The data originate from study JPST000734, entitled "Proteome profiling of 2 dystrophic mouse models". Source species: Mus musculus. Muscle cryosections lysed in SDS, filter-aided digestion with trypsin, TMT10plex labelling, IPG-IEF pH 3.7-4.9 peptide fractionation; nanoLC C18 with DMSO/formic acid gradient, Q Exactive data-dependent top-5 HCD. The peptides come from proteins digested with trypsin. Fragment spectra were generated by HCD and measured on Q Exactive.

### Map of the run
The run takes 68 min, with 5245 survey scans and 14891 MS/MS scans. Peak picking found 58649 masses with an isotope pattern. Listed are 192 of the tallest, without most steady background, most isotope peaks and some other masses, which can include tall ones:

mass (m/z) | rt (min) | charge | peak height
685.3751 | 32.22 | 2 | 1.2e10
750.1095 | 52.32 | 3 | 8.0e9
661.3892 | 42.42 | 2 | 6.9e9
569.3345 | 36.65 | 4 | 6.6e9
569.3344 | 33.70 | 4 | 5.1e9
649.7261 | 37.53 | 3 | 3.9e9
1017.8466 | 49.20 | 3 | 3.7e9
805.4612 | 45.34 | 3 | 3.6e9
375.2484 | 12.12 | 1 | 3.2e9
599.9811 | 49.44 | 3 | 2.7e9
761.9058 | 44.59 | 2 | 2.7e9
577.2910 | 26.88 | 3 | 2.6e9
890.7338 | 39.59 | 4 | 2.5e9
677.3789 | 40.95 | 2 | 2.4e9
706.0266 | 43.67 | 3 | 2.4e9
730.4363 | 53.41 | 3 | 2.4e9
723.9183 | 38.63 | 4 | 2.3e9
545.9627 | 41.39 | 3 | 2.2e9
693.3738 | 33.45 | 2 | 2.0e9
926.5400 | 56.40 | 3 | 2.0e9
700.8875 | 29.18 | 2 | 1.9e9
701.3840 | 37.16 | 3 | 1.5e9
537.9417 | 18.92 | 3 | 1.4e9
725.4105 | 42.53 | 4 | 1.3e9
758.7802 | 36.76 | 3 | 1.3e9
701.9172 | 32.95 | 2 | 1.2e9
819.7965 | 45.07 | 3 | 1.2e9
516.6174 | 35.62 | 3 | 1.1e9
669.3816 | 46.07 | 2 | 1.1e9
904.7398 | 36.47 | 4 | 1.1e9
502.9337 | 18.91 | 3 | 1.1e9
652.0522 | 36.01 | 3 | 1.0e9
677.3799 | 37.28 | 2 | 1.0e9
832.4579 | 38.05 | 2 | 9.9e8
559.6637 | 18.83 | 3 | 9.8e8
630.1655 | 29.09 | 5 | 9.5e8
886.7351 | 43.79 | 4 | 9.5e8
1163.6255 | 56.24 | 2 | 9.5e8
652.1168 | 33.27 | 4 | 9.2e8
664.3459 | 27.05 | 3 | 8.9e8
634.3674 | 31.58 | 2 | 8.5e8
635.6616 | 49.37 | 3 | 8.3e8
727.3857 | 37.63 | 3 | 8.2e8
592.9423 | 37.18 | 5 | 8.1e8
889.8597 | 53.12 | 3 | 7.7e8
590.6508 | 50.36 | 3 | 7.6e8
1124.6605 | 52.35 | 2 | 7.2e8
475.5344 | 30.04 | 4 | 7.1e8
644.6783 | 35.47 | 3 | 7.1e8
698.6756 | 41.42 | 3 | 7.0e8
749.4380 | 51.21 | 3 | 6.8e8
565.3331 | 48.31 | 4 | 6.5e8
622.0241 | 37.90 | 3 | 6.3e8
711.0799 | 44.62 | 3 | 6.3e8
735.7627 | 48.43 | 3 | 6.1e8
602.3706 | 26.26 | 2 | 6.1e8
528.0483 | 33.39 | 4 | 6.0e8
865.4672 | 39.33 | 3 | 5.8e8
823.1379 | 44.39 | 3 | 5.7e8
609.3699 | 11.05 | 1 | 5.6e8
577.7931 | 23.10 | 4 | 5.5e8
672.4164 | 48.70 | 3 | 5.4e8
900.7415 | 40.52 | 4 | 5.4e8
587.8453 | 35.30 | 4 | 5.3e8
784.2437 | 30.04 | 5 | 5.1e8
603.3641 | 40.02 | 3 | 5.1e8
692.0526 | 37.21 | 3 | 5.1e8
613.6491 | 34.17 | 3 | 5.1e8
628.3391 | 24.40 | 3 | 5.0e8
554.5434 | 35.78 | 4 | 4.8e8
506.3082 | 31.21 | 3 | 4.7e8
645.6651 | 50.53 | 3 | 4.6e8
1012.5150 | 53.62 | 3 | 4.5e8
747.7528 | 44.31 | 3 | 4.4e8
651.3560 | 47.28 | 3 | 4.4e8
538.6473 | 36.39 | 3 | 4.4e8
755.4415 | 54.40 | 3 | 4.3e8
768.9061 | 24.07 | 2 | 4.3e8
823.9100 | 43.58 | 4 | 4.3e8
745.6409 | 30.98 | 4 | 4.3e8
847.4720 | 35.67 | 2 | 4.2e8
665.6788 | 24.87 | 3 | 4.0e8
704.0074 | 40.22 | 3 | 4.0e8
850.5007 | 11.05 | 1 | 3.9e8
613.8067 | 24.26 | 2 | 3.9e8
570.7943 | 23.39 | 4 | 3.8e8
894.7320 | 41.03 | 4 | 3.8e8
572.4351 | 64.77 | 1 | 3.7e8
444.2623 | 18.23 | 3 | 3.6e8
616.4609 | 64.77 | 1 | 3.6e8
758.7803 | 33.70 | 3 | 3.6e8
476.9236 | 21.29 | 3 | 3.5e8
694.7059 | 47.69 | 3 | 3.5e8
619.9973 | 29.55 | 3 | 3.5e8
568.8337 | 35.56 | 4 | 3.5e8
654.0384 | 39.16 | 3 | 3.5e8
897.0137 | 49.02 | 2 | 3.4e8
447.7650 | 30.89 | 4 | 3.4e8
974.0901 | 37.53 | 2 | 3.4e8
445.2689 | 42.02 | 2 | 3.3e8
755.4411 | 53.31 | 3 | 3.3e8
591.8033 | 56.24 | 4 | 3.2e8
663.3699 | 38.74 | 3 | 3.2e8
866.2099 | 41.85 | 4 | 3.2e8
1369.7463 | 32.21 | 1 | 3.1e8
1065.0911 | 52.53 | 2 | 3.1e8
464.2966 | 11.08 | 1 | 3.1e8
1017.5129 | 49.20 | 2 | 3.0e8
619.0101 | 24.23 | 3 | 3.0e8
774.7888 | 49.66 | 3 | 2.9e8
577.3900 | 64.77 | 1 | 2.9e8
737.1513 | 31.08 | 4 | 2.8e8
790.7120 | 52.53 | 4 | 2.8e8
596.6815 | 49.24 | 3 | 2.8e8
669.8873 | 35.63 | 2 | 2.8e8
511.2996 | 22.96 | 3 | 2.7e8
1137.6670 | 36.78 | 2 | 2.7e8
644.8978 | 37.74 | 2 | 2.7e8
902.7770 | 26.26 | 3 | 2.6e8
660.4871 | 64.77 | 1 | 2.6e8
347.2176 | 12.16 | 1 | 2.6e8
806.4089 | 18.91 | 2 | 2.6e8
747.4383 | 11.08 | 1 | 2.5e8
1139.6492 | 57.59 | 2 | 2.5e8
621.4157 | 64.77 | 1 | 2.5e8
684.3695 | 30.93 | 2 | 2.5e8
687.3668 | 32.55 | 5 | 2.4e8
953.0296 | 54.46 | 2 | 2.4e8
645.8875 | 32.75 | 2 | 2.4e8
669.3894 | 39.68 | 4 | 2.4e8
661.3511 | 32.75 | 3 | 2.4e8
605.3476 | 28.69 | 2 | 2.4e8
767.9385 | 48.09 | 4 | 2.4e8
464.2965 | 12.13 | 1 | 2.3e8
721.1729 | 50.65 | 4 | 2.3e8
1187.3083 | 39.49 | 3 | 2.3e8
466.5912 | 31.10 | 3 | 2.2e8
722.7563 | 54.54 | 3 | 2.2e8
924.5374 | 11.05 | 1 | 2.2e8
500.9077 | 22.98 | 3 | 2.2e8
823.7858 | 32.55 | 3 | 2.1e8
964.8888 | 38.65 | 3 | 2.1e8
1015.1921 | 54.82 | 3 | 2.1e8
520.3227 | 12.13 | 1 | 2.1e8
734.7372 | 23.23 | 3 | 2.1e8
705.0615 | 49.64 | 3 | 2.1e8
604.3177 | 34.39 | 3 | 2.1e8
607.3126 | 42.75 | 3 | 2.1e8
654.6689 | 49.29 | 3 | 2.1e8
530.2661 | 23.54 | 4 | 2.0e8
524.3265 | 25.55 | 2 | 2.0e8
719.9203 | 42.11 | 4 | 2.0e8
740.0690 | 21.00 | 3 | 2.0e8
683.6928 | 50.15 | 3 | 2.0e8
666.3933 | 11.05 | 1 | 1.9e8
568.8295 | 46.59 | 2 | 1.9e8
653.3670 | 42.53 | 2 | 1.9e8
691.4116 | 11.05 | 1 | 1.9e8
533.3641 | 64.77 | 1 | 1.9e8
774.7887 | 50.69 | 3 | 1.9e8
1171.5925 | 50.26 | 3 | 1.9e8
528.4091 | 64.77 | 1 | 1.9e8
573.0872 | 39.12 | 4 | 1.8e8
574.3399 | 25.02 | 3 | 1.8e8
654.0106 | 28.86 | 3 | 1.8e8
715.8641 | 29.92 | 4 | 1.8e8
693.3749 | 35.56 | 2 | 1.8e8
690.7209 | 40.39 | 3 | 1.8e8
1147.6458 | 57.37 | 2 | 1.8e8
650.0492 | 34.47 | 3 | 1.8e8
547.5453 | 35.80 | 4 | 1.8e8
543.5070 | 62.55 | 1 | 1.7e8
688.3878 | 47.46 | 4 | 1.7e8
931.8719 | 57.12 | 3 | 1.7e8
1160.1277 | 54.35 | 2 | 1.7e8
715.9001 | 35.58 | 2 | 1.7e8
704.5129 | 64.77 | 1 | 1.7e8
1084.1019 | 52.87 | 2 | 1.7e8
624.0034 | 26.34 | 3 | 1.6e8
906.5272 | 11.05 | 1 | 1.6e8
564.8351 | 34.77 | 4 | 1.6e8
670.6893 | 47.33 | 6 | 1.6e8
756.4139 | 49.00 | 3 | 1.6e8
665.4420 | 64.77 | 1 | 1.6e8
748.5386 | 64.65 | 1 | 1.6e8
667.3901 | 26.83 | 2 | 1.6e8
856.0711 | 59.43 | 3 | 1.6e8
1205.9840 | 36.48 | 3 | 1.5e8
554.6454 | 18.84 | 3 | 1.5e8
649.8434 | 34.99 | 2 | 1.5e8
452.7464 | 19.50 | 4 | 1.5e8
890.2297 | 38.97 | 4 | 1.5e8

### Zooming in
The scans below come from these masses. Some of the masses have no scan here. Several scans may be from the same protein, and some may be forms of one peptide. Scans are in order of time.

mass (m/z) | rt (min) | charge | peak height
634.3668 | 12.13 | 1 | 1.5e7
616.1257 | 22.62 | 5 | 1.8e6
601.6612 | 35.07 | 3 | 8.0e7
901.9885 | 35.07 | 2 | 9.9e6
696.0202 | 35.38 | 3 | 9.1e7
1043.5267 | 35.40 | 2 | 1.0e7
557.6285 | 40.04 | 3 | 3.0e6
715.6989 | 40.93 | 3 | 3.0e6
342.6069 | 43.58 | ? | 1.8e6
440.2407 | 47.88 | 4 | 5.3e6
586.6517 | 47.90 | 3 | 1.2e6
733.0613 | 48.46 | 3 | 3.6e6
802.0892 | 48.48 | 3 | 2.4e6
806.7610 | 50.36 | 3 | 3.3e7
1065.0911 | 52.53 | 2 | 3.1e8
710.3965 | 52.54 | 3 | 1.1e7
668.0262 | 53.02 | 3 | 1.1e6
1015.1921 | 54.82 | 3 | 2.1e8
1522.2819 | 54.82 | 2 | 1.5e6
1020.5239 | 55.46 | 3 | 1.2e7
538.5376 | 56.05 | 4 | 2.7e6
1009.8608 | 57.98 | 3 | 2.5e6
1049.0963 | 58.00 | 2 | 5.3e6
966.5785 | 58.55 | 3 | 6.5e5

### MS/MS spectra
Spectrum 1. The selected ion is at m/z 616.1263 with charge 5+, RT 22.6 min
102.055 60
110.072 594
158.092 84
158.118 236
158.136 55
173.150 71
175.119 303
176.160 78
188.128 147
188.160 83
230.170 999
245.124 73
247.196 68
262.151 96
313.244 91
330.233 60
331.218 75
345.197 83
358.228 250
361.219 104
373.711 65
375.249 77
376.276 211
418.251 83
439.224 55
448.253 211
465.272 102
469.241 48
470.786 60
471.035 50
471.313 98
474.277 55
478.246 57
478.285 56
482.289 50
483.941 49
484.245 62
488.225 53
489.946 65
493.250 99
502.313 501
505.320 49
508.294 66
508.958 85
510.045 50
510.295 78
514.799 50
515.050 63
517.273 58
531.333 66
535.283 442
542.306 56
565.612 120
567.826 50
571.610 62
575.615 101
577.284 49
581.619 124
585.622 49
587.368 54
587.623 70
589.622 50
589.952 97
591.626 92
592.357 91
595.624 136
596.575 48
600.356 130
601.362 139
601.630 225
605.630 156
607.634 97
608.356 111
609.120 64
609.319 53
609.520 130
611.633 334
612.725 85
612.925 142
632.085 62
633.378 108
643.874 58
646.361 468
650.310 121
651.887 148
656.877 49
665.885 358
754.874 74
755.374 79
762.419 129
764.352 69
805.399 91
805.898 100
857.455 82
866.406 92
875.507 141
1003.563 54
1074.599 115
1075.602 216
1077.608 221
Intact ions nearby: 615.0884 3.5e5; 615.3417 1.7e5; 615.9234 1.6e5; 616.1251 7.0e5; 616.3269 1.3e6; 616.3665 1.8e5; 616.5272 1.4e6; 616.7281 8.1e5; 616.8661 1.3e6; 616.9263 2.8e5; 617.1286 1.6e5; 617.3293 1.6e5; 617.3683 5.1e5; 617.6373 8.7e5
Proposed peptides: {"(tmt)-TSLDK(tmt)PTEHTK(tmt)EEENDSSVSR": "99%"}
Source protein: Sentrin-specific protease 7 (Senp7, Q8BUH8)
Annotated peaks: 175.119 is y1 | 262.151 is y2 | 361.219 is y3 | 448.253 is y4 | 535.283 is y5 | 650.310 is y6 | 764.352 is y7 | 754.874 is y11(2+) | 805.399 is y12(2+) | 331.218 is b1 | 418.251 is b2 | 531.333 is b3 | 646.361 is b4 | 502.313 is b5(2+) | 601.362 is b7(2+) | 665.885 is b8(2+) | 489.946 is b9(3+) | 158.092 is y1-17 | 245.124 is y2-17 | 517.273 is y5-18 | 592.357 is b7-18(2+) | 656.877 is b8-18(2+) | 612.725 is p-17(5+) | 102.055 is Imm-E | 110.072 is Imm-H | 230.170 is cleaved tag | 612.925 is p-17(5+) M+1 | 755.374 is y11(2+) M+1 | 805.898 is y12(2+) M+1

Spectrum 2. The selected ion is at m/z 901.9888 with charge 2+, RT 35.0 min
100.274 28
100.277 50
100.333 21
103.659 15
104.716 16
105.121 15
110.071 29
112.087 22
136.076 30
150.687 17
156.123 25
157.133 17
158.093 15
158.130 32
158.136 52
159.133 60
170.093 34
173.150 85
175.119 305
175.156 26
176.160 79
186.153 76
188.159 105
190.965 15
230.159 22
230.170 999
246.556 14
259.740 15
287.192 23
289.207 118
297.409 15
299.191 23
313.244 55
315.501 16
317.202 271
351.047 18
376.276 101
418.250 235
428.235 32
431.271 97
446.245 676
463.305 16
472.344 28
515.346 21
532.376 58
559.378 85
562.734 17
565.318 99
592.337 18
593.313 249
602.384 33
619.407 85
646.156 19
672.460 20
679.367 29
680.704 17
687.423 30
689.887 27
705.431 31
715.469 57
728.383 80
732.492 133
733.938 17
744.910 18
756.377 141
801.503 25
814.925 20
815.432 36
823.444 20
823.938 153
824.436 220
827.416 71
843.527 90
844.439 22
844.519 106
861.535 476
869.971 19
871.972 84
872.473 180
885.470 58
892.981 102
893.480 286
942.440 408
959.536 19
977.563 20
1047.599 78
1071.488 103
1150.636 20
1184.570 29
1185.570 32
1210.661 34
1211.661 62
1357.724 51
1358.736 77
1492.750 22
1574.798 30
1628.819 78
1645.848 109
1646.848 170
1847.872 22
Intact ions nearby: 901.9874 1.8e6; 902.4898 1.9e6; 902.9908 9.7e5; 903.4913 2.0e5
Proposed peptides: {"(tmt)-SEFYADEISK(tmt)R": "99%"}
Source protein: Acyl-coenzyme A thioesterase 1 (Acot1, O55137) (or a close relative)
Annotated peaks: 175.119 is y1 | 532.376 is y2 | 619.407 is y3 | 732.492 is y4 | 861.535 is y5 | 431.271 is y5(2+) | 1047.599 is y7 | 1210.661 is y8 | 1357.724 is y9 | 679.367 is y9(2+) | 317.202 is b1 | 446.245 is b2 | 593.313 is b3 | 756.377 is b4 | 827.416 is b5 | 942.440 is b6 | 1071.488 is b7 | 1184.570 is b8 | 814.925 is b10(2+) | 158.093 is y1-17 | 515.346 is y2-17 | 602.384 is y3-17 | 715.469 is y4-17 | 843.527 is y5-18 | 959.536 is y6-17 | 428.235 is b2-18 | 289.207 is a1 | 418.250 is a2 | 565.318 is a3 | 728.383 is a4 | 892.981 is p-18(2+) | 893.480 is p-17(2+) | 687.423 is int EISK(tmt) | 112.087 is Imm-R-17 | 136.076 is Imm-Y | 230.170 is cleaved tag | 815.432 is b10(2+) M+1 | 1185.570 is b8 M+1 | 1358.736 is y9 M+1

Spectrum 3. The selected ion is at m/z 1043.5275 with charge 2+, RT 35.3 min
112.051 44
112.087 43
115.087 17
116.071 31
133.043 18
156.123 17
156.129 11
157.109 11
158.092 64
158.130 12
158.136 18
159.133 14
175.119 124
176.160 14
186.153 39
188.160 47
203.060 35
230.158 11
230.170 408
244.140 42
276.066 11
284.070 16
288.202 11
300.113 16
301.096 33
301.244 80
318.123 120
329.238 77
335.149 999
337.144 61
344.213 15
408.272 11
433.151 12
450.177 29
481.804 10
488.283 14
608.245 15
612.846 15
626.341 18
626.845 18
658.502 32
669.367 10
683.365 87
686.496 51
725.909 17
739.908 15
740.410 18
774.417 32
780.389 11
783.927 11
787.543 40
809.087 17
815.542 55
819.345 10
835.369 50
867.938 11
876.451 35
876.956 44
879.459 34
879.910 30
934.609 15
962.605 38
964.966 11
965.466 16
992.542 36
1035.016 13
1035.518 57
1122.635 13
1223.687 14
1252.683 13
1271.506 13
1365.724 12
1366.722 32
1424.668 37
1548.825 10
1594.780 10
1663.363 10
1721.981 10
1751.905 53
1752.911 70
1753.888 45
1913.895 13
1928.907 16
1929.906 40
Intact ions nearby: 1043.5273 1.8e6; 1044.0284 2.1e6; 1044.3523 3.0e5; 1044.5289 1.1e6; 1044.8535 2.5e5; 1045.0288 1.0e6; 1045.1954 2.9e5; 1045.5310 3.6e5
Proposed peptides: {"(tmt)-VK(tmt)EFC(cam)ENLSADC(cam)R": "99%"}
Source protein: Serine/threonine-protein phosphatase 2A 65 kDa regulatory subunit A alpha isoform (Ppp2r1a, Q76MZ3)
Annotated peaks: 175.119 is y1 | 335.149 is y2 | 450.177 is y3 | 608.245 is y5 | 835.369 is y7 | 1271.506 is y10 | 329.238 is b1 | 686.496 is b2 | 815.542 is b3 | 962.605 is b4 | 1122.635 is b5 | 626.341 is b6(2+) | 1365.724 is b7 | 683.365 is b7(2+) | 739.908 is b8(2+) | 1751.905 is b11 | 876.451 is b11(2+) | 157.109 is y1-18 | 158.092 is y1-17 | 318.123 is y2-17 | 433.151 is y3-17 | 1548.825 is b9-17 | 774.417 is b9-18(2+) | 867.938 is b11-17(2+) | 301.244 is a1 | 658.502 is a2 | 787.543 is a3 | 934.609 is a4 | 1035.016 is p-17(2+) | 276.066 is int DC(cam) | 112.087 is Imm-R-17 | 133.043 is Imm-C(cam) | 230.170 is cleaved tag | 626.845 is b6(2+) M+1 | 740.410 is b8(2+) M+1 | 876.956 is b11(2+) M+1 | 1752.911 is b11 M+1

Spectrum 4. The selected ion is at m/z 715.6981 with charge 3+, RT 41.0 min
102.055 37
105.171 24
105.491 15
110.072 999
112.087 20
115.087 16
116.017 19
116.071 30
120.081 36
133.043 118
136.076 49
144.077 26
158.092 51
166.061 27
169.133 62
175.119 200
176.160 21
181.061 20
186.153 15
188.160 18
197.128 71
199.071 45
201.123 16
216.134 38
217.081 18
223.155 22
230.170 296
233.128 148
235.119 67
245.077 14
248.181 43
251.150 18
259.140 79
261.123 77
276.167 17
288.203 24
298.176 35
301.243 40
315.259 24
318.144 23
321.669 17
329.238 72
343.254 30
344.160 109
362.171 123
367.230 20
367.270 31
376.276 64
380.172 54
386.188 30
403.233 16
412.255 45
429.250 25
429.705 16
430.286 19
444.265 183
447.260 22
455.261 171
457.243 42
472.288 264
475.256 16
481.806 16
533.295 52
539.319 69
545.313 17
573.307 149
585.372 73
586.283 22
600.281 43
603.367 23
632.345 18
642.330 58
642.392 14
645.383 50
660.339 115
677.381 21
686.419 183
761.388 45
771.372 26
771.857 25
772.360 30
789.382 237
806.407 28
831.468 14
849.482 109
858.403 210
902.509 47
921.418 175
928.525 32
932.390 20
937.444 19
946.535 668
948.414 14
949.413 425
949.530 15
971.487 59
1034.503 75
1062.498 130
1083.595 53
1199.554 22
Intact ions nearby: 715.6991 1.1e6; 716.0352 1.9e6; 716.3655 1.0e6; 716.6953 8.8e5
Proposed peptides: {"(tmt)-VDESEC(cam)IHPYTIPVTR": "99%"}
Source protein: Neurobeachin like 1 (Nbeal1, E9PYP2)
Annotated peaks: 175.119 is y1 | 276.167 is y2 | 472.288 is y4 | 585.372 is y5 | 686.419 is y6 | 849.482 is y7 | 946.535 is y8 | 1083.595 is y9 | 329.238 is b1 | 444.265 is b2 | 573.307 is b3 | 660.339 is b4 | 789.382 is b5 | 949.413 is b6 | 1062.498 is b7 | 1199.554 is b8 | 600.281 is b8(2+) | 158.092 is y1-17 | 259.140 is y2-17 | 455.261 is y4-17 | 831.468 is y7-18 | 928.525 is y8-18 | 533.295 is y9-18(2+) | 642.330 is b4-18 | 771.372 is b5-18 | 771.857 is b11-18(2+) | 301.243 is a1 | 545.313 is a3 | 632.345 is a4 | 761.388 is a5 | 921.418 is a6 | 1034.503 is a7 | 169.133 is int PV-28 | 197.128 is int PV | 199.071 is int ES-18 | 201.123 is int VT | 217.081 is int ES | 223.155 is int IH-28 | 233.128 is int PY-28 | 235.119 is int HP | 245.077 is int DE | 251.150 is int IH | 261.123 is int PY | 298.176 is int PVT | 344.160 is int PYT-18 | 362.171 is int PYT | 475.256 is int PYTI | 102.055 is Imm-E | 110.072 is Imm-H | 112.087 is Imm-R-17 | 133.043 is Imm-C(cam) | 136.076 is Imm-Y | 230.170 is cleaved tag | 772.360 is b11-18(2+) M+1

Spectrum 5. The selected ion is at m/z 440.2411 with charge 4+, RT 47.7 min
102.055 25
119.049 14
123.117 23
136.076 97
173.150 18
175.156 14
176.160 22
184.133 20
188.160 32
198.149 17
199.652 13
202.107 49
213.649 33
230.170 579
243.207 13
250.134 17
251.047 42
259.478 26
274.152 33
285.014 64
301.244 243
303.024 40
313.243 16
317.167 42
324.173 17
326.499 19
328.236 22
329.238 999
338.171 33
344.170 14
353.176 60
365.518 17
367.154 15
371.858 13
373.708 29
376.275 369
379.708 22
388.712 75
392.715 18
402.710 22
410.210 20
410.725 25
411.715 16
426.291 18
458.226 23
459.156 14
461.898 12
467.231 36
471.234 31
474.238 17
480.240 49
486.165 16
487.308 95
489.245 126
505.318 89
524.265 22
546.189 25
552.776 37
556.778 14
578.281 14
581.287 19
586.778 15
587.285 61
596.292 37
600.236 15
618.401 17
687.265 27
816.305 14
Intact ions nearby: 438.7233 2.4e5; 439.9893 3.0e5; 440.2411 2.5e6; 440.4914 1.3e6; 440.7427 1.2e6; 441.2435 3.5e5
Proposed peptides: {"(tmt)-VPPSTVEYLEK(tmt) plus a calcium ion in place of two protons (+37.947 Da), site not determined": "90%"}
Source protein: Mth938 domain-containing protein (Aamdc, Q8R0P4)
Annotated peaks: 376.275 is y1 | 505.318 is y2 | 618.401 is y3 | 524.265 is y6(2+) | 329.238 is b1 | 426.291 is b2 | 487.308 is y2-18 | 301.244 is a1 | 102.055 is Imm-E | 136.076 is Imm-Y | 230.170 is cleaved tag

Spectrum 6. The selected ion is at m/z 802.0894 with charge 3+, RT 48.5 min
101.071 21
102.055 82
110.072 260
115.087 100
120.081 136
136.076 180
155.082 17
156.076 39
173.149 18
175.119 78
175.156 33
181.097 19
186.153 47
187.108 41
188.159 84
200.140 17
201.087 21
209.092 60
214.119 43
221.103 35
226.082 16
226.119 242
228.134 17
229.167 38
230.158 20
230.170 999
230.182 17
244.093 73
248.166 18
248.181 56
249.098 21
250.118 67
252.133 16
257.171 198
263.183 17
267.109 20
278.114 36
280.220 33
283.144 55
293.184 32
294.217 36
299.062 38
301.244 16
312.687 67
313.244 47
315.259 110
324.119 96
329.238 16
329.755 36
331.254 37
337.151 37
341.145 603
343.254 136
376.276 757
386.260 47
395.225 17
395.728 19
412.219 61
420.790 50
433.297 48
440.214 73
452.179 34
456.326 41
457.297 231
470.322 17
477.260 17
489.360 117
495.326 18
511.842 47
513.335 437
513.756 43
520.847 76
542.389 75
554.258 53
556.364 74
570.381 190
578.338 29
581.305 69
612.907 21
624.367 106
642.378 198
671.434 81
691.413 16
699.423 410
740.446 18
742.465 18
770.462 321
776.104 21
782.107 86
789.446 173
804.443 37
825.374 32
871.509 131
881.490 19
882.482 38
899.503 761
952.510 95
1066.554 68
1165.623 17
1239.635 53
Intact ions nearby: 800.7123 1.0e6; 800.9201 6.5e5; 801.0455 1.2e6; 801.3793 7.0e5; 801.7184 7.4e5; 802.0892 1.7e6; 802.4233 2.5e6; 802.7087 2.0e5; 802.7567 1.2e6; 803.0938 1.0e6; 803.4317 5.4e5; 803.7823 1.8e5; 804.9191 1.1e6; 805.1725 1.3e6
Proposed peptides: {"(tmt)-INLEAEPQDVNYFEHK(tmt)": "99%"}
Source protein: PDZ and LIM domain protein 3 (Pdlim3, A0A1B0GSX6)
Annotated peaks: 376.276 is y1 | 513.335 is y2 | 257.171 is y2(2+) | 642.378 is y3 | 789.446 is y4 | 395.225 is y4(2+) | 952.510 is y5 | 1066.554 is y6 | 1165.623 is y7 | 343.254 is b1 | 457.297 is b2 | 570.381 is b3 | 699.423 is b4 | 770.462 is b5 | 899.503 is b6 | 1239.635 is b9 | 495.326 is y2-18 | 624.367 is y3-18 | 312.687 is y3-18(2+) | 881.490 is b6-18 | 882.482 is b6-17 | 315.259 is a1 | 542.389 is a3 | 671.434 is a4 | 742.465 is a5 | 871.509 is a6 | 200.140 is int NL-28 | 201.087 is int EA | 214.119 is int VN | 226.119 is int PQ | 228.134 is int NL | 244.093 is int QD | 249.098 is int EH-18 | 250.118 is int NY-28 | 267.109 is int EH | 278.114 is int NY | 341.145 is int PQD | 440.214 is int PQDV | 554.258 is int PQDVN | 101.071 is Imm-Q | 102.055 is Imm-E | 110.072 is Imm-H | 120.081 is Imm-F | 136.076 is Imm-Y | 230.170 is cleaved tag

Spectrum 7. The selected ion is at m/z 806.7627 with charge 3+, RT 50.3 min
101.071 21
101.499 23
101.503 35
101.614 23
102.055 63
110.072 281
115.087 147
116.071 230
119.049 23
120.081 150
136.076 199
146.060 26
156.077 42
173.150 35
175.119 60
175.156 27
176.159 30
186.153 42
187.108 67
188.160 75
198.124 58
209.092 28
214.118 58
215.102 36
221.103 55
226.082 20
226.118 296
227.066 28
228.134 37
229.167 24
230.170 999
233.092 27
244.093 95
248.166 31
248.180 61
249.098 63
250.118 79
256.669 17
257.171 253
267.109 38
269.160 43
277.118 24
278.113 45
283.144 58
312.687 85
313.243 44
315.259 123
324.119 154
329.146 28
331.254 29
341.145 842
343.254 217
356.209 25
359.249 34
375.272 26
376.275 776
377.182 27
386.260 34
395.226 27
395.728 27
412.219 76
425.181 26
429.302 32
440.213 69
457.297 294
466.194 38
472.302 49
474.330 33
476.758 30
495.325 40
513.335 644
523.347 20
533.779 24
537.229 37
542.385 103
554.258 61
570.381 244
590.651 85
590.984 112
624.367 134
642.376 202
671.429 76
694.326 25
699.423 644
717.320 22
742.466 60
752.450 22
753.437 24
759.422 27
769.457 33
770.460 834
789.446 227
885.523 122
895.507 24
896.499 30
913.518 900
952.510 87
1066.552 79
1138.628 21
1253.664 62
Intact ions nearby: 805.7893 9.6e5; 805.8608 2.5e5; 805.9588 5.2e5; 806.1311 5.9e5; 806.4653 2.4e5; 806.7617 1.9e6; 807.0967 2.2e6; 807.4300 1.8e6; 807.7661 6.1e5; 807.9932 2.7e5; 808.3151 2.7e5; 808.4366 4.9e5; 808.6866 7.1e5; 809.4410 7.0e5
Against scan 6, the neutral mass is about 14.02 Da heavier. Recurring here: that scan's y1, y2, y2(2+), y3, y4, y4(2+), y5 and y6. Moved by the same mass: scan 6's b6 to 913.518, b9 to 1253.664.
Proposed peptides: {"(tmt)-INLEAE(me)PQDVNYFEHK(tmt)": "90%"}
Source protein: PDZ and LIM domain protein 3 (Pdlim3, A0A1B0GSX6)
Annotated peaks: 376.275 is y1 | 513.335 is y2 | 257.171 is y2(2+) | 642.376 is y3 | 789.446 is y4 | 395.226 is y4(2+) | 952.510 is y5 | 476.758 is y5(2+) | 1066.552 is y6 | 533.779 is y6(2+) | 343.254 is b1 | 457.297 is b2 | 570.381 is b3 | 699.423 is b4 | 770.460 is b5 | 913.518 is b6 | 1138.628 is b8 | 1253.664 is b9 | 359.249 is y1-17 | 495.325 is y2-18 | 624.367 is y3-18 | 312.687 is y3-18(2+) | 752.450 is b5-18 | 753.437 is b5-17 | 895.507 is b6-18 | 896.499 is b6-17 | 315.259 is a1 | 429.302 is a2 | 542.385 is a3 | 671.429 is a4 | 742.466 is a5 | 885.523 is a6 | 187.108 is int AE(me)-28 | 198.124 is int PQ-28 | 214.118 is int VN | 215.102 is int AE(me) | 226.118 is int PQ | 228.134 is int NL | 244.093 is int QD | 249.098 is int EH-18 | 250.118 is int NY-28 | 267.109 is int EH | 277.118 is int FE | 278.113 is int NY | 329.146 is int DVN | 341.145 is int PQD | 377.182 is int VNY | 425.181 is int NYF | 440.213 is int AE(me)PQ | 554.258 is int PQDVN | 717.320 is int PQDVNY | 101.071 is Imm-Q | 102.055 is Imm-E | 110.072 is Imm-H | 120.081 is Imm-F | 136.076 is Imm-Y | 230.170 is cleaved tag

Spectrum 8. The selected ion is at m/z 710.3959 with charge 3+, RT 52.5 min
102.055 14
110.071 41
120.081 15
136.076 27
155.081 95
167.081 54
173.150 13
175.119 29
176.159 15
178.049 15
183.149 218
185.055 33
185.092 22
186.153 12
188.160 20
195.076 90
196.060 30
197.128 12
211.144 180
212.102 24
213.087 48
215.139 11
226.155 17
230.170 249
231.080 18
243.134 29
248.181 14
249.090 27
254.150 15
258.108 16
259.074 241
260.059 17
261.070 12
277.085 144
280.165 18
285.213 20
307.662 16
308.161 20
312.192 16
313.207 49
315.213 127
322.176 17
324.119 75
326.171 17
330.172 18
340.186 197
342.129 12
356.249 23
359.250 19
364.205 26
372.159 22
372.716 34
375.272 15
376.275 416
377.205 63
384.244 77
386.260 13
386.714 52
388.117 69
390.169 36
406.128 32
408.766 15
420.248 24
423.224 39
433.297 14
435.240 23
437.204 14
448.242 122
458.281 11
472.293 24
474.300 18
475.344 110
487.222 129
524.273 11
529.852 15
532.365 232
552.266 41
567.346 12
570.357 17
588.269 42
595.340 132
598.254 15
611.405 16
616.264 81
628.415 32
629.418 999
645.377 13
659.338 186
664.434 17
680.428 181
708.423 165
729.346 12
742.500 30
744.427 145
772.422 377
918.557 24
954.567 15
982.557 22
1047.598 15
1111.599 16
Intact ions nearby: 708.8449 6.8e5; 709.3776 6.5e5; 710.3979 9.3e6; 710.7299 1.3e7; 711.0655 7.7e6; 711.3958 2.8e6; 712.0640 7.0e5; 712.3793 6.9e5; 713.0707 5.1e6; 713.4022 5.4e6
Proposed peptides: {"(tmt)-M(ox)APNIPLEM(ox)ELPGVK(tmt)": "99%"}
Source protein: PDZ and LIM domain protein 3 (Pdlim3, A0A1B0GSX6)
Annotated peaks: 376.275 is y1 | 475.344 is y2 | 532.365 is y3 | 629.418 is y4 | 315.213 is y4(2+) | 742.500 is y5 | 377.205 is b1 | 448.242 is b2 | 659.338 is b4 | 772.422 is b5 | 982.557 is b7 | 1111.599 is b8 | 359.250 is y1-17 | 611.405 is y4-18 | 384.244 is b2-64 | 595.340 is b4-64 | 708.423 is b5-64 | 918.557 is b7-64 | 1047.598 is b8-64 | 420.248 is a2 | 744.427 is a5 | 954.567 is a7 | 155.081 is int PG | 183.149 is int IP-28 | 211.144 is int IP | 212.102 is int PN | 215.139 is int LE-28 | 243.134 is int LE | 249.090 is int EM(ox)-28 | 254.150 is int PGV | 259.074 is int EM(ox)-18 | 277.085 is int EM(ox) | 322.176 is int PLE-18 | 340.186 is int PLE | 372.159 is int LEM(ox)-18 | 388.117 is int EM(ox)E-18 | 390.169 is int LEM(ox) | 406.128 is int EM(ox)E | 487.222 is int PLEM(ox) | 616.264 is int PLEM(ox)E | 729.346 is int PLEM(ox)EL | 102.055 is Imm-E | 230.170 is cleaved tag

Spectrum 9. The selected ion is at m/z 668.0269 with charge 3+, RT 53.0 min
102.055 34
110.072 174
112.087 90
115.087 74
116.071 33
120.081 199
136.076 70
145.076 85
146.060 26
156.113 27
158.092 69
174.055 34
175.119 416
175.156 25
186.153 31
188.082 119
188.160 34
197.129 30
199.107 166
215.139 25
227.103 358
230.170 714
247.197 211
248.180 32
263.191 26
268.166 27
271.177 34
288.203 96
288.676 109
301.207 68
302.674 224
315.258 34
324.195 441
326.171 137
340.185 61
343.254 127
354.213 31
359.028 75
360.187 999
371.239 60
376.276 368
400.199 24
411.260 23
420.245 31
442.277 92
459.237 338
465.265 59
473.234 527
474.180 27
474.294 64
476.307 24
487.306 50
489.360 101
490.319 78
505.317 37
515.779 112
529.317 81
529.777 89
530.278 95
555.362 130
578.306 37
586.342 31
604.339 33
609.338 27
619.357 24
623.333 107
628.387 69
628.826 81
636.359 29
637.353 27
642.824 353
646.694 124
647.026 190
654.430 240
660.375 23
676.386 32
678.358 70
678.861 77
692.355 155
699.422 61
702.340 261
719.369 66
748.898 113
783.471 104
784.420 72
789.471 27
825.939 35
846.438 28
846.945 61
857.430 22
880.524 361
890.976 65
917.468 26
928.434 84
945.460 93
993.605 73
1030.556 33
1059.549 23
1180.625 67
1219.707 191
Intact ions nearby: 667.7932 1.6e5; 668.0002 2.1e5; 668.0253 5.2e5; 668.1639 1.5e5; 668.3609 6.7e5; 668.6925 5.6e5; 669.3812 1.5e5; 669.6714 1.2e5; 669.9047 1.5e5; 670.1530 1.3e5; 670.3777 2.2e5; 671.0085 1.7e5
Proposed peptides: {"(tmt)-W(diox)RDPELPEVLAM(ox)LR": "90%"}
Source protein: Splicing regulator ARVCF (Arvcf, P98203)
Annotated peaks: 175.119 is y1 | 288.203 is y2 | 619.357 is y5 | 604.339 is b2 | 302.674 is b2(2+) | 719.369 is b3 | 360.187 is b3(2+) | 945.460 is b5 | 473.234 is b5(2+) | 529.777 is b6(2+) | 578.306 is b7(2+) | 642.824 is b8(2+) | 692.355 is b9(2+) | 748.898 is b10(2+) | 784.420 is b11(2+) | 158.092 is y1-17 | 271.177 is y2-17 | 371.239 is y3-64 | 442.277 is y4-64 | 555.362 is y5-64 | 654.430 is y6-64 | 783.471 is y7-64 | 880.524 is y8-64 | 993.605 is y9-64 | 1219.707 is y11-64 | 702.340 is b3-17 | 400.199 is b4-17(2+) | 928.434 is b5-17 | 420.245 is a1 | 917.468 is a5 | 646.694 is p-64(3+) | 326.171 is int PEV | 340.185 is int PEL | 102.055 is Imm-E | 112.087 is Imm-R-17 | 230.170 is cleaved tag | 530.278 is b6(2+) M+1 | 647.026 is p-64(3+) M+1

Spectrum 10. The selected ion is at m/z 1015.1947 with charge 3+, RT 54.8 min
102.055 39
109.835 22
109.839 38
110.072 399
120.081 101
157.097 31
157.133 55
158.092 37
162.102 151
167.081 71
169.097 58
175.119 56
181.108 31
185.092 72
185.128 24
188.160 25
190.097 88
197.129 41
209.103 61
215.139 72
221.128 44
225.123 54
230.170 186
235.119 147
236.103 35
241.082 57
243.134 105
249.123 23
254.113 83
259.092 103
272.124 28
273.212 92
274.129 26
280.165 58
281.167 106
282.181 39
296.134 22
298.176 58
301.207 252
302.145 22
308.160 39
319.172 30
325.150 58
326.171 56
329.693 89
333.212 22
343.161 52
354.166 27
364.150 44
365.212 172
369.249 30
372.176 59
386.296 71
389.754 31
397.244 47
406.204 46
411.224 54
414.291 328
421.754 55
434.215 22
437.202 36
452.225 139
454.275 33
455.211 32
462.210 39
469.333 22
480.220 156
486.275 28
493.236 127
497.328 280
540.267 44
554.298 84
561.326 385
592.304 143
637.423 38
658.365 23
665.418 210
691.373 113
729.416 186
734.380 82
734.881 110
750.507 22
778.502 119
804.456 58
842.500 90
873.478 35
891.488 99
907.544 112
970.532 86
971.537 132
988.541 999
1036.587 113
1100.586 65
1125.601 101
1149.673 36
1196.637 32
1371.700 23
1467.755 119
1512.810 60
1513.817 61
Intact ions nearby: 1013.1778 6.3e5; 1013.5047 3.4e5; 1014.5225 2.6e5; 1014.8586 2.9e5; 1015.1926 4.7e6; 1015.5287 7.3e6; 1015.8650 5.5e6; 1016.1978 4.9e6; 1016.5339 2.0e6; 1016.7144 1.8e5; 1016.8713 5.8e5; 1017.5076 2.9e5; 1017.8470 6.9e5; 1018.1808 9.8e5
Proposed peptides: {"(tmt)-ALM(ox)PALEELTFDPSSAHPSLVVSSSGR": "99%"}
Source protein: Tripartite motif-containing protein 72 (Trim72, Q1XH17)
Annotated peaks: 175.119 is y1 | 319.172 is y3 | 406.204 is y4 | 493.236 is y5 | 592.304 is y6 | 691.373 is y7 | 804.456 is y8 | 891.488 is y9 | 988.541 is y10 | 1125.601 is y11 | 1196.637 is y12 | 1467.755 is y15 | 734.380 is y15(2+) | 301.207 is b1 | 414.291 is b2 | 561.326 is b3 | 729.416 is b5 | 842.500 is b6 | 971.537 is b7 | 1100.586 is b8 | 158.092 is y1-17 | 302.145 is y3-17 | 873.478 is y9-18 | 970.532 is y10-18 | 554.298 is y11-18(2+) | 497.328 is b3-64 | 665.418 is b5-64 | 778.502 is b6-64 | 907.544 is b7-64 | 1036.587 is b8-64 | 1149.673 is b9-64 | 1512.810 is b12-64 | 273.212 is a1 | 386.296 is a2 | 157.097 is int PS-28 | 157.133 is int AL-28 | 167.081 is int PS-18 | 169.097 is int PA | 181.108 is int AH-28 | 185.092 is int PS | 185.128 is int AL | 197.129 is int LT-18 | 209.103 is int AH | 215.139 is int LT | 221.128 is int TF-28 | 225.123 is int LE-18 | 235.119 is int HP | 241.082 is int EE-18 | 243.134 is int LE | 249.123 is int TF | 254.113 is int PSS-18 | 259.092 is int EE | 272.124 is int PSS | 280.165 is int PSL-18 | 282.181 is int PAL | 296.134 is int SAH | 298.176 is int PSL | 343.161 is int PSSA | 354.166 is int LEE-18 | 364.150 is int TFD | 372.176 is int LEE | 397.244 is int PSLV | 411.224 is int PALE | 480.220 is int PSSAH | 540.267 is int PALEE | 102.055 is Imm-E | 110.072 is Imm-H | 120.081 is Imm-F | 230.170 is cleaved tag | 734.881 is y15(2+) M+1 | 1513.817 is b12-64 M+1

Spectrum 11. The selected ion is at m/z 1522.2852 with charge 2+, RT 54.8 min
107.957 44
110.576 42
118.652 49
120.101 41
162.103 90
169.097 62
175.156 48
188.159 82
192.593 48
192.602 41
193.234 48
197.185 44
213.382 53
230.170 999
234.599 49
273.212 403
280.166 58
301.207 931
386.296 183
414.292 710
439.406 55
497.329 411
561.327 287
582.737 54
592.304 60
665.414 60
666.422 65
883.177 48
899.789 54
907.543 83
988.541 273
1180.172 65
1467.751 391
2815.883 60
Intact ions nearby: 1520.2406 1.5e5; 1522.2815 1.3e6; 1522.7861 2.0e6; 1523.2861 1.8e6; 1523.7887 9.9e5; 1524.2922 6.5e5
Same neutral mass as scan 10, in a different charge state and at about the same time. Shared peaks include that scan's b1, b2, b3, y6, y10 and y15.
Proposed peptides: {"(tmt)-ALM(ox)PALEELTFDPSSAHPSLVVSSSGR": "60%", "anything else": "40%"}
Source protein: Tripartite motif-containing protein 72 (Trim72, Q1XH17), if the peptide is right
Annotated peaks: 592.304 is y6 | 988.541 is y10 | 1467.751 is y15 | 301.207 is b1 | 414.292 is b2 | 561.327 is b3 | 497.329 is b3-64 | 665.414 is b5-64 | 907.543 is b7-64 | 273.212 is a1 | 386.296 is a2 | 169.097 is int PA | 230.170 is cleaved tag

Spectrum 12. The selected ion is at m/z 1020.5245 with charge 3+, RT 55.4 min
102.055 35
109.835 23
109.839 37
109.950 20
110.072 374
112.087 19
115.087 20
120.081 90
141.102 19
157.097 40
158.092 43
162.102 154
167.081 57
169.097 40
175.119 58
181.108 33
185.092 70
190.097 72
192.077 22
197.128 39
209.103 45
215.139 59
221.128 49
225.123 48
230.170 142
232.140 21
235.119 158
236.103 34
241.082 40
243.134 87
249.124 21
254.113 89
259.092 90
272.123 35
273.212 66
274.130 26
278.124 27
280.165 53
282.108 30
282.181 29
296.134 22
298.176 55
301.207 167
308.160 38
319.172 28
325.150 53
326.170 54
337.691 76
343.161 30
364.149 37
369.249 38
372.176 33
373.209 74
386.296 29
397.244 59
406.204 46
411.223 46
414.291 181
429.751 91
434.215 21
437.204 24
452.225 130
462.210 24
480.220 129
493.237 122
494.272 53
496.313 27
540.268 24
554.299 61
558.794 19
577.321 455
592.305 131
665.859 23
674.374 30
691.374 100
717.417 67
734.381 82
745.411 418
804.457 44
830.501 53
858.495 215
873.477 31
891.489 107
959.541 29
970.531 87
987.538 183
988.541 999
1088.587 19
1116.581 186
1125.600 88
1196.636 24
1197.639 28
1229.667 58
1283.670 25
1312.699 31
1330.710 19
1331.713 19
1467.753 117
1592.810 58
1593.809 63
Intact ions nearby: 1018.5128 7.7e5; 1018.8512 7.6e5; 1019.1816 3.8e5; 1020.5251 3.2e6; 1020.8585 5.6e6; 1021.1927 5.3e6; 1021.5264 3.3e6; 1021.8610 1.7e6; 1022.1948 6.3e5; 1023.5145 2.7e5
Compared with scan 10, this peptide measures about 15.99 Da heavier. The peaks in common include that scan's y7, y8, y9, y10, y11, y12, y15 and y15(2+). Shifted by that mass: scan 10's b3 to 577.321, b5 to 745.411, b6 to 858.495, b7 to 987.538, b8 to 1116.581.
Proposed peptides: {"(tmt)-ALM(diox)PALEELTFDPSSAHPSLVVSSSGR": "90%"}
Source protein: Tripartite motif-containing protein 72 (Trim72, Q1XH17)
Annotated peaks: 175.119 is y1 | 232.140 is y2 | 319.172 is y3 | 406.204 is y4 | 493.237 is y5 | 592.305 is y6 | 691.374 is y7 | 804.457 is y8 | 891.489 is y9 | 988.541 is y10 | 1125.600 is y11 | 1196.636 is y12 | 1283.670 is y13 | 1467.753 is y15 | 734.381 is y15(2+) | 301.207 is b1 | 414.291 is b2 | 577.321 is b3 | 674.374 is b4 | 745.411 is b5 | 858.495 is b6 | 987.538 is b7 | 1116.581 is b8 | 1229.667 is b9 | 1330.710 is b10 | 1592.810 is b12 | 158.092 is y1-17 | 873.477 is y9-18 | 970.531 is y10-18 | 554.299 is y11-18(2+) | 1312.699 is b10-18 | 273.212 is a1 | 386.296 is a2 | 717.417 is a5 | 830.501 is a6 | 959.541 is a7 | 1088.587 is a8 | 141.102 is int PA-28 | 157.097 is int PS-28 | 167.081 is int PS-18 | 169.097 is int PA | 181.108 is int AH-28 | 185.092 is int PS | 197.128 is int LT-18 | 209.103 is int AH | 215.139 is int LT | 221.128 is int TF-28 | 225.123 is int LE-18 | 235.119 is int HP | 241.082 is int EE-18 | 243.134 is int LE | 249.124 is int TF | 254.113 is int PSS-18 | 259.092 is int EE | 272.123 is int PSS | 278.124 is int SAH-18 | 280.165 is int PSL-18 | 282.181 is int PAL | 296.134 is int SAH | 298.176 is int PSL | 343.161 is int PSSA | 364.149 is int TFD | 372.176 is int LEE | 373.209 is int VVSS | 397.244 is int PSLV | 411.223 is int PALE | 480.220 is int PSSAH | 496.313 is int PSLVV | 540.268 is int PALEE | 102.055 is Imm-E | 110.072 is Imm-H | 112.087 is Imm-R-17 | 120.081 is Imm-F | 230.170 is cleaved tag | 1197.639 is y12 M+1 | 1331.713 is b10 M+1 | 1593.809 is b12 M+1

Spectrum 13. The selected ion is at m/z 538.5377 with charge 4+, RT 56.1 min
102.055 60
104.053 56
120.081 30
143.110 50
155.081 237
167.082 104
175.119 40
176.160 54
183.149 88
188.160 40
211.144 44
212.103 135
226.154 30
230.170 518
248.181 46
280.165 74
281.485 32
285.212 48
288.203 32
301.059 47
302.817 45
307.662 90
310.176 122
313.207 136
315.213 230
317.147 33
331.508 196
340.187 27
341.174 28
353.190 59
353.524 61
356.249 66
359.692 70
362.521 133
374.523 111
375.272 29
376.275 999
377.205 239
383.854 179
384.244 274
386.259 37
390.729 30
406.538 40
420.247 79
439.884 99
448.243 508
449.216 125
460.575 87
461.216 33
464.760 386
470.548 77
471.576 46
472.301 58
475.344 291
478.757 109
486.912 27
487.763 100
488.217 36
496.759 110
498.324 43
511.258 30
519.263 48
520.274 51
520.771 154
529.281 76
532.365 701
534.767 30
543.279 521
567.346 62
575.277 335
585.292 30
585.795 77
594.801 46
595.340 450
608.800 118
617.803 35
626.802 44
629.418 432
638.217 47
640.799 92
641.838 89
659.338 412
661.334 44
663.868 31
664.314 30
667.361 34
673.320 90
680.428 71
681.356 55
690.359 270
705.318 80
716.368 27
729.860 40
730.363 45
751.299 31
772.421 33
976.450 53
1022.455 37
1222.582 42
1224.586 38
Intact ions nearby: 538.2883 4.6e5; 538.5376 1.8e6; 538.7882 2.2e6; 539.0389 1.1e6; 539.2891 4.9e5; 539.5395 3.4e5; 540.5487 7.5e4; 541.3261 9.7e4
Proposed peptides: no peptide assigned

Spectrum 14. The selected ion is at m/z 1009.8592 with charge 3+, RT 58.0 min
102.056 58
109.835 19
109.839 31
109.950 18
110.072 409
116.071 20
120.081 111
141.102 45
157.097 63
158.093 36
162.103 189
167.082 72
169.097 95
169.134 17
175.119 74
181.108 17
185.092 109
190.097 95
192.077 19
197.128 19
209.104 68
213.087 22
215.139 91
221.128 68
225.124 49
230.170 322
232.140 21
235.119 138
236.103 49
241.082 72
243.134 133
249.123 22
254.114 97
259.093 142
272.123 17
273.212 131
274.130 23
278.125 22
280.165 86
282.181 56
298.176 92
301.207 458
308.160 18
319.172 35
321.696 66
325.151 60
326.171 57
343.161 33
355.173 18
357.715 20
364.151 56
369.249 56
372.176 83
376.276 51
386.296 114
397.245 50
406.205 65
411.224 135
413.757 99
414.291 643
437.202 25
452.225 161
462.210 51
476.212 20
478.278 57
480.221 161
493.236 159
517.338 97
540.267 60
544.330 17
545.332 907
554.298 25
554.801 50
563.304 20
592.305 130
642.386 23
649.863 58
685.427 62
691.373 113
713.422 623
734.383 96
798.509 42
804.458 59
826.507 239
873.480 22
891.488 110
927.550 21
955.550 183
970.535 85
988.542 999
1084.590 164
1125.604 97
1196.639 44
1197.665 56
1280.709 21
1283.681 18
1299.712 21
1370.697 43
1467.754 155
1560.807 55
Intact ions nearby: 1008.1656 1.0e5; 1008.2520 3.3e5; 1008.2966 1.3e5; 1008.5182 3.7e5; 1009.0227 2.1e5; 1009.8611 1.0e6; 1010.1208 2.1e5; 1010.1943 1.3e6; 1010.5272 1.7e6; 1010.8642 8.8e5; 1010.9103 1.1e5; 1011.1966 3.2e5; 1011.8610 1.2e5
Against scan 10, the neutral mass is about 16.01 Da lighter. The peaks in common include scan 10's y7, y8, y9, y10, y11, y12, y15 and y15(2+). Shifted by that mass: that scan's b3 to 545.332, b5 to 713.422, b6 to 826.507, b7 to 955.550, b8 to 1084.590.
Proposed peptides: {"(tmt)-ALMPALEELTFDPSSAHPSLVVSSSGR": "99%"}
Source protein: Tripartite motif-containing protein 72 (Trim72, Q1XH17)
Annotated peaks: 175.119 is y1 | 232.140 is y2 | 319.172 is y3 | 406.205 is y4 | 493.236 is y5 | 592.305 is y6 | 691.373 is y7 | 804.458 is y8 | 891.488 is y9 | 988.542 is y10 | 1125.604 is y11 | 563.304 is y11(2+) | 1196.639 is y12 | 1283.681 is y13 | 1370.697 is y14 | 1467.754 is y15 | 734.383 is y15(2+) | 301.207 is b1 | 414.291 is b2 | 545.332 is b3 | 642.386 is b4 | 713.422 is b5 | 826.507 is b6 | 955.550 is b7 | 1084.590 is b8 | 1197.665 is b9 | 1560.807 is b12 | 158.093 is y1-17 | 476.212 is y5-17 | 873.480 is y9-18 | 970.535 is y10-18 | 554.298 is y11-18(2+) | 1280.709 is b10-18 | 273.212 is a1 | 386.296 is a2 | 517.338 is a3 | 685.427 is a5 | 798.509 is a6 | 927.550 is a7 | 141.102 is int PA-28 | 157.097 is int PS-28 | 167.082 is int PS-18 | 169.097 is int PA | 181.108 is int AH-28 | 185.092 is int PS | 197.128 is int LT-18 | 209.104 is int AH | 213.087 is int DP | 215.139 is int LT | 221.128 is int TF-28 | 225.124 is int LE-18 | 235.119 is int HP | 241.082 is int EE-18 | 243.134 is int LE | 249.123 is int TF | 254.114 is int PSS-18 | 259.093 is int EE | 272.123 is int PSS | 280.165 is int PSL-18 | 282.181 is int PAL | 298.176 is int PSL | 343.161 is int PSSA | 364.151 is int TFD | 372.176 is int LEE | 397.245 is int PSLV | 411.224 is int PALE | 480.221 is int PSSAH | 540.267 is int PALEE | 102.056 is Imm-E | 110.072 is Imm-H | 120.081 is Imm-F | 230.170 is cleaved tag

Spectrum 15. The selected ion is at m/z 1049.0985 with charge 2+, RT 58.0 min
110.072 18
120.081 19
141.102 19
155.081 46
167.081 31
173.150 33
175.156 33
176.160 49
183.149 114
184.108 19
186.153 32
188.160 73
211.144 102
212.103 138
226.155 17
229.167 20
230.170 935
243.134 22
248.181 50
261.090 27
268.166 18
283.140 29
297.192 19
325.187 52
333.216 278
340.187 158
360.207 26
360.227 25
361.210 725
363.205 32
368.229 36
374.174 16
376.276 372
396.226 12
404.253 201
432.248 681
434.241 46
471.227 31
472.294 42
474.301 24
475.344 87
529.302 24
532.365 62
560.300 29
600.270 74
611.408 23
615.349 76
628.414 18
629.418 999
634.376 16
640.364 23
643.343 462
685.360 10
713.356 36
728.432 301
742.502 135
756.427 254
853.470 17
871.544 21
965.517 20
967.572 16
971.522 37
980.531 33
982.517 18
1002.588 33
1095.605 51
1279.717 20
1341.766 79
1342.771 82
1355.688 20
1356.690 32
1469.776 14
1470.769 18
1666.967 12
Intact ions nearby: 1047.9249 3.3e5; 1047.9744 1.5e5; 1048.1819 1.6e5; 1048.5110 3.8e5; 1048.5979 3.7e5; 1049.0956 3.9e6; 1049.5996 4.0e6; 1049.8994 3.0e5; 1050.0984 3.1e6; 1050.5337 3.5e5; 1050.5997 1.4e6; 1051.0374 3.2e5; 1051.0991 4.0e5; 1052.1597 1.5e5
Against scan 8, the neutral mass is about 31.98 Da lighter. The peaks in common include that scan's y1, y2, y3, y4 and y5.
Proposed peptides: {"(tmt)-MAPNIPLEMELPGVK(tmt)": "99%"}
Source protein: PDZ and LIM domain protein 3 (Pdlim3, A0A1B0GSX6)
Annotated peaks: 376.276 is y1 | 475.344 is y2 | 532.365 is y3 | 629.418 is y4 | 742.502 is y5 | 871.544 is y6 | 1002.588 is y7 | 1341.766 is y10 | 361.210 is b1 | 432.248 is b2 | 529.302 is b3 | 643.343 is b4 | 756.427 is b5 | 1095.605 is b8 | 1355.688 is b10 | 611.408 is y4-18 | 333.216 is a1 | 404.253 is a2 | 615.349 is a4 | 728.432 is a5 | 155.081 is int PG | 183.149 is int IP-28 | 184.108 is int PN-28 | 211.144 is int IP | 212.103 is int PN | 243.134 is int LE | 261.090 is int EM | 268.166 is int LPG | 283.140 is int APN | 325.187 is int PNI | 340.187 is int PLE | 374.174 is int LEM | 396.226 is int APNI | 471.227 is int PLEM | 600.270 is int PLEME | 713.356 is int PLEMEL | 230.170 is cleaved tag | 1342.771 is y10 M+1 | 1356.690 is b10 M+1

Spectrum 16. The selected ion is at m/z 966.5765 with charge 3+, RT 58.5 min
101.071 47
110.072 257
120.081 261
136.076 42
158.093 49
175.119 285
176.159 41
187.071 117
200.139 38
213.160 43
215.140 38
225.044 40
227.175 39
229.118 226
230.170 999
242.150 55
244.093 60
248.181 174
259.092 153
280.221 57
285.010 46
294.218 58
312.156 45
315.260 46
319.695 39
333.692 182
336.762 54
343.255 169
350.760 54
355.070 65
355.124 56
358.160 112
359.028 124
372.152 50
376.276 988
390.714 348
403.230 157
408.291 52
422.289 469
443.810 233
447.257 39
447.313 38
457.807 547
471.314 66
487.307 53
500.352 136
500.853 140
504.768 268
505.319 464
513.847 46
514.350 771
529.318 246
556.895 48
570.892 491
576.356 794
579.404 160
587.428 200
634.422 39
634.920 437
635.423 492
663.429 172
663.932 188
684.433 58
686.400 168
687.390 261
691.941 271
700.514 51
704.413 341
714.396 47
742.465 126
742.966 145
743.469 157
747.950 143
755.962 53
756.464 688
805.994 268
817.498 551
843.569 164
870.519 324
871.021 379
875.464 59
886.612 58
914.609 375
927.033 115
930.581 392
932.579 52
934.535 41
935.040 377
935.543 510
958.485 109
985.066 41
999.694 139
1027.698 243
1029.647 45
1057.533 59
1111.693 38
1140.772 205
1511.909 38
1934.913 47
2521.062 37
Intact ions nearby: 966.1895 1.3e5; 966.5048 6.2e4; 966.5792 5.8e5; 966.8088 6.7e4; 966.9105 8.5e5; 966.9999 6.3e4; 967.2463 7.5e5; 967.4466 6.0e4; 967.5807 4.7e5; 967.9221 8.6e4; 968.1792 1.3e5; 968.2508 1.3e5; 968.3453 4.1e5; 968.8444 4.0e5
Proposed peptides: {"(tmt)-K(tmt)LE(me)ALLQGGEVEEVILQAEK(tmt)": "90%"}
Source protein: NADH dehydrogenase [ubiquinone] 1 alpha subcomplex subunit 5 (Ndufa5, Q9CPP6)
Annotated peaks: 376.276 is y1 | 505.319 is y2 | 576.356 is y3 | 704.413 is y4 | 817.498 is y5 | 930.581 is y6 | 1029.647 is y7 | 587.428 is b1 | 294.218 is b1(2+) | 700.514 is b2 | 350.760 is b2(2+) | 843.569 is b3 | 422.289 is b3(2+) | 914.609 is b4 | 457.807 is b4(2+) | 1027.698 is b5 | 514.350 is b5(2+) | 1140.772 is b6 | 570.892 is b6(2+) | 634.920 is b7(2+) | 663.429 is b8(2+) | 691.941 is b9(2+) | 1511.909 is b10 | 756.464 is b10(2+) | 805.994 is b11(2+) | 870.519 is b12(2+) | 935.040 is b13(2+) | 487.307 is y2-18 | 686.400 is y4-18 | 687.390 is y4-17 | 747.950 is b10-17(2+) | 886.612 is a4 | 999.694 is a5 | 187.071 is int GE | 213.160 is int VI | 227.175 is int LL | 229.118 is int EV | 242.150 is int LQ | 244.093 is int GGE | 259.092 is int EE | 358.160 is int EVE | 372.152 is int QGGE | 101.071 is Imm-Q | 230.170 is cleaved tag | 635.423 is b7(2+) M+1 | 663.932 is b8(2+) M+1 | 871.021 is b12(2+) M+1 | 935.543 is b13(2+) M+1

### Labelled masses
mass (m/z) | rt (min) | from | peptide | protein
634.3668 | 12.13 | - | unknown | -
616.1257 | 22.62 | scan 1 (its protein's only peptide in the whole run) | (tmt)-TSLDK(tmt)PTEHTK(tmt)EEENDSSVSR | Senp7 (rests on one peptide)
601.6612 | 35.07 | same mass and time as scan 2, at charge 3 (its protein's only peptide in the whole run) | (tmt)-SEFYADEISK(tmt)R | Acot1 (or a close relative) (rests on one peptide)
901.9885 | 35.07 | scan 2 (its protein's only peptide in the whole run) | (tmt)-SEFYADEISK(tmt)R | Acot1 (or a close relative) (rests on one peptide)
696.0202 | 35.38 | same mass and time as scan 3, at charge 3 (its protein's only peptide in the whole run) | (tmt)-VK(tmt)EFC(cam)ENLSADC(cam)R | Ppp2r1a (rests on one peptide)
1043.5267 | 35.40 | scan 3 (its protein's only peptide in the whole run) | (tmt)-VK(tmt)EFC(cam)ENLSADC(cam)R | Ppp2r1a (rests on one peptide)
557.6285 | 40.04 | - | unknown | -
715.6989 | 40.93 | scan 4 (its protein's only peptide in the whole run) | (tmt)-VDESEC(cam)IHPYTIPVTR | Nbeal1 (rests on one peptide)
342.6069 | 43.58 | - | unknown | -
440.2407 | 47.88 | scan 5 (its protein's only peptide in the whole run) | (tmt)-VPPSTVEYLEK(tmt) with a calcium ion in place of two protons (+37.947 Da) (unlocalised) | Aamdc (rests on one peptide)
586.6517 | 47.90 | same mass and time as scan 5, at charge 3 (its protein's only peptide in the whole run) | (tmt)-VPPSTVEYLEK(tmt) with a calcium ion in place of two protons (+37.947 Da); the site is not settled | Aamdc (rests on one peptide)
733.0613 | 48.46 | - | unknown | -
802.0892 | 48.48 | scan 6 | (tmt)-INLEAEPQDVNYFEHK(tmt) | Pdlim3
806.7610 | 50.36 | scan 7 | (tmt)-INLEAE(me)PQDVNYFEHK(tmt) | Pdlim3
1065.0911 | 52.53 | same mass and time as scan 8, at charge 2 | (tmt)-M(ox)APNIPLEM(ox)ELPGVK(tmt) | Pdlim3
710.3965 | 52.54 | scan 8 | (tmt)-M(ox)APNIPLEM(ox)ELPGVK(tmt) | Pdlim3
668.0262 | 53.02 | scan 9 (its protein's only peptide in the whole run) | (tmt)-W(diox)RDPELPEVLAM(ox)LR | Arvcf (rests on one peptide)
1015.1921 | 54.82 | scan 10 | (tmt)-ALM(ox)PALEELTFDPSSAHPSLVVSSSGR | Trim72
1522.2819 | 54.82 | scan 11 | (tmt)-ALM(ox)PALEELTFDPSSAHPSLVVSSSGR (uncertain) | Trim72, if the peptide is right
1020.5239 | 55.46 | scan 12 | (tmt)-ALM(diox)PALEELTFDPSSAHPSLVVSSSGR | Trim72
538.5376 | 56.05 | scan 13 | unknown | -
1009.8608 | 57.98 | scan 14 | (tmt)-ALMPALEELTFDPSSAHPSLVVSSSGR | Trim72
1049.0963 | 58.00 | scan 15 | (tmt)-MAPNIPLEMELPGVK(tmt) | Pdlim3
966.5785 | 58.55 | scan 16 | (tmt)-K(tmt)LE(me)ALLQGGEVEEVILQAEK(tmt) | Ndufa5

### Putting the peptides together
- Scans 6, 7, 8 and 15: 2 peptides of PDZ and LIM domain protein 3 (Pdlim3, A0A1B0GSX6). These scans cover residues 103-118 and 170-184 of its 364 residues.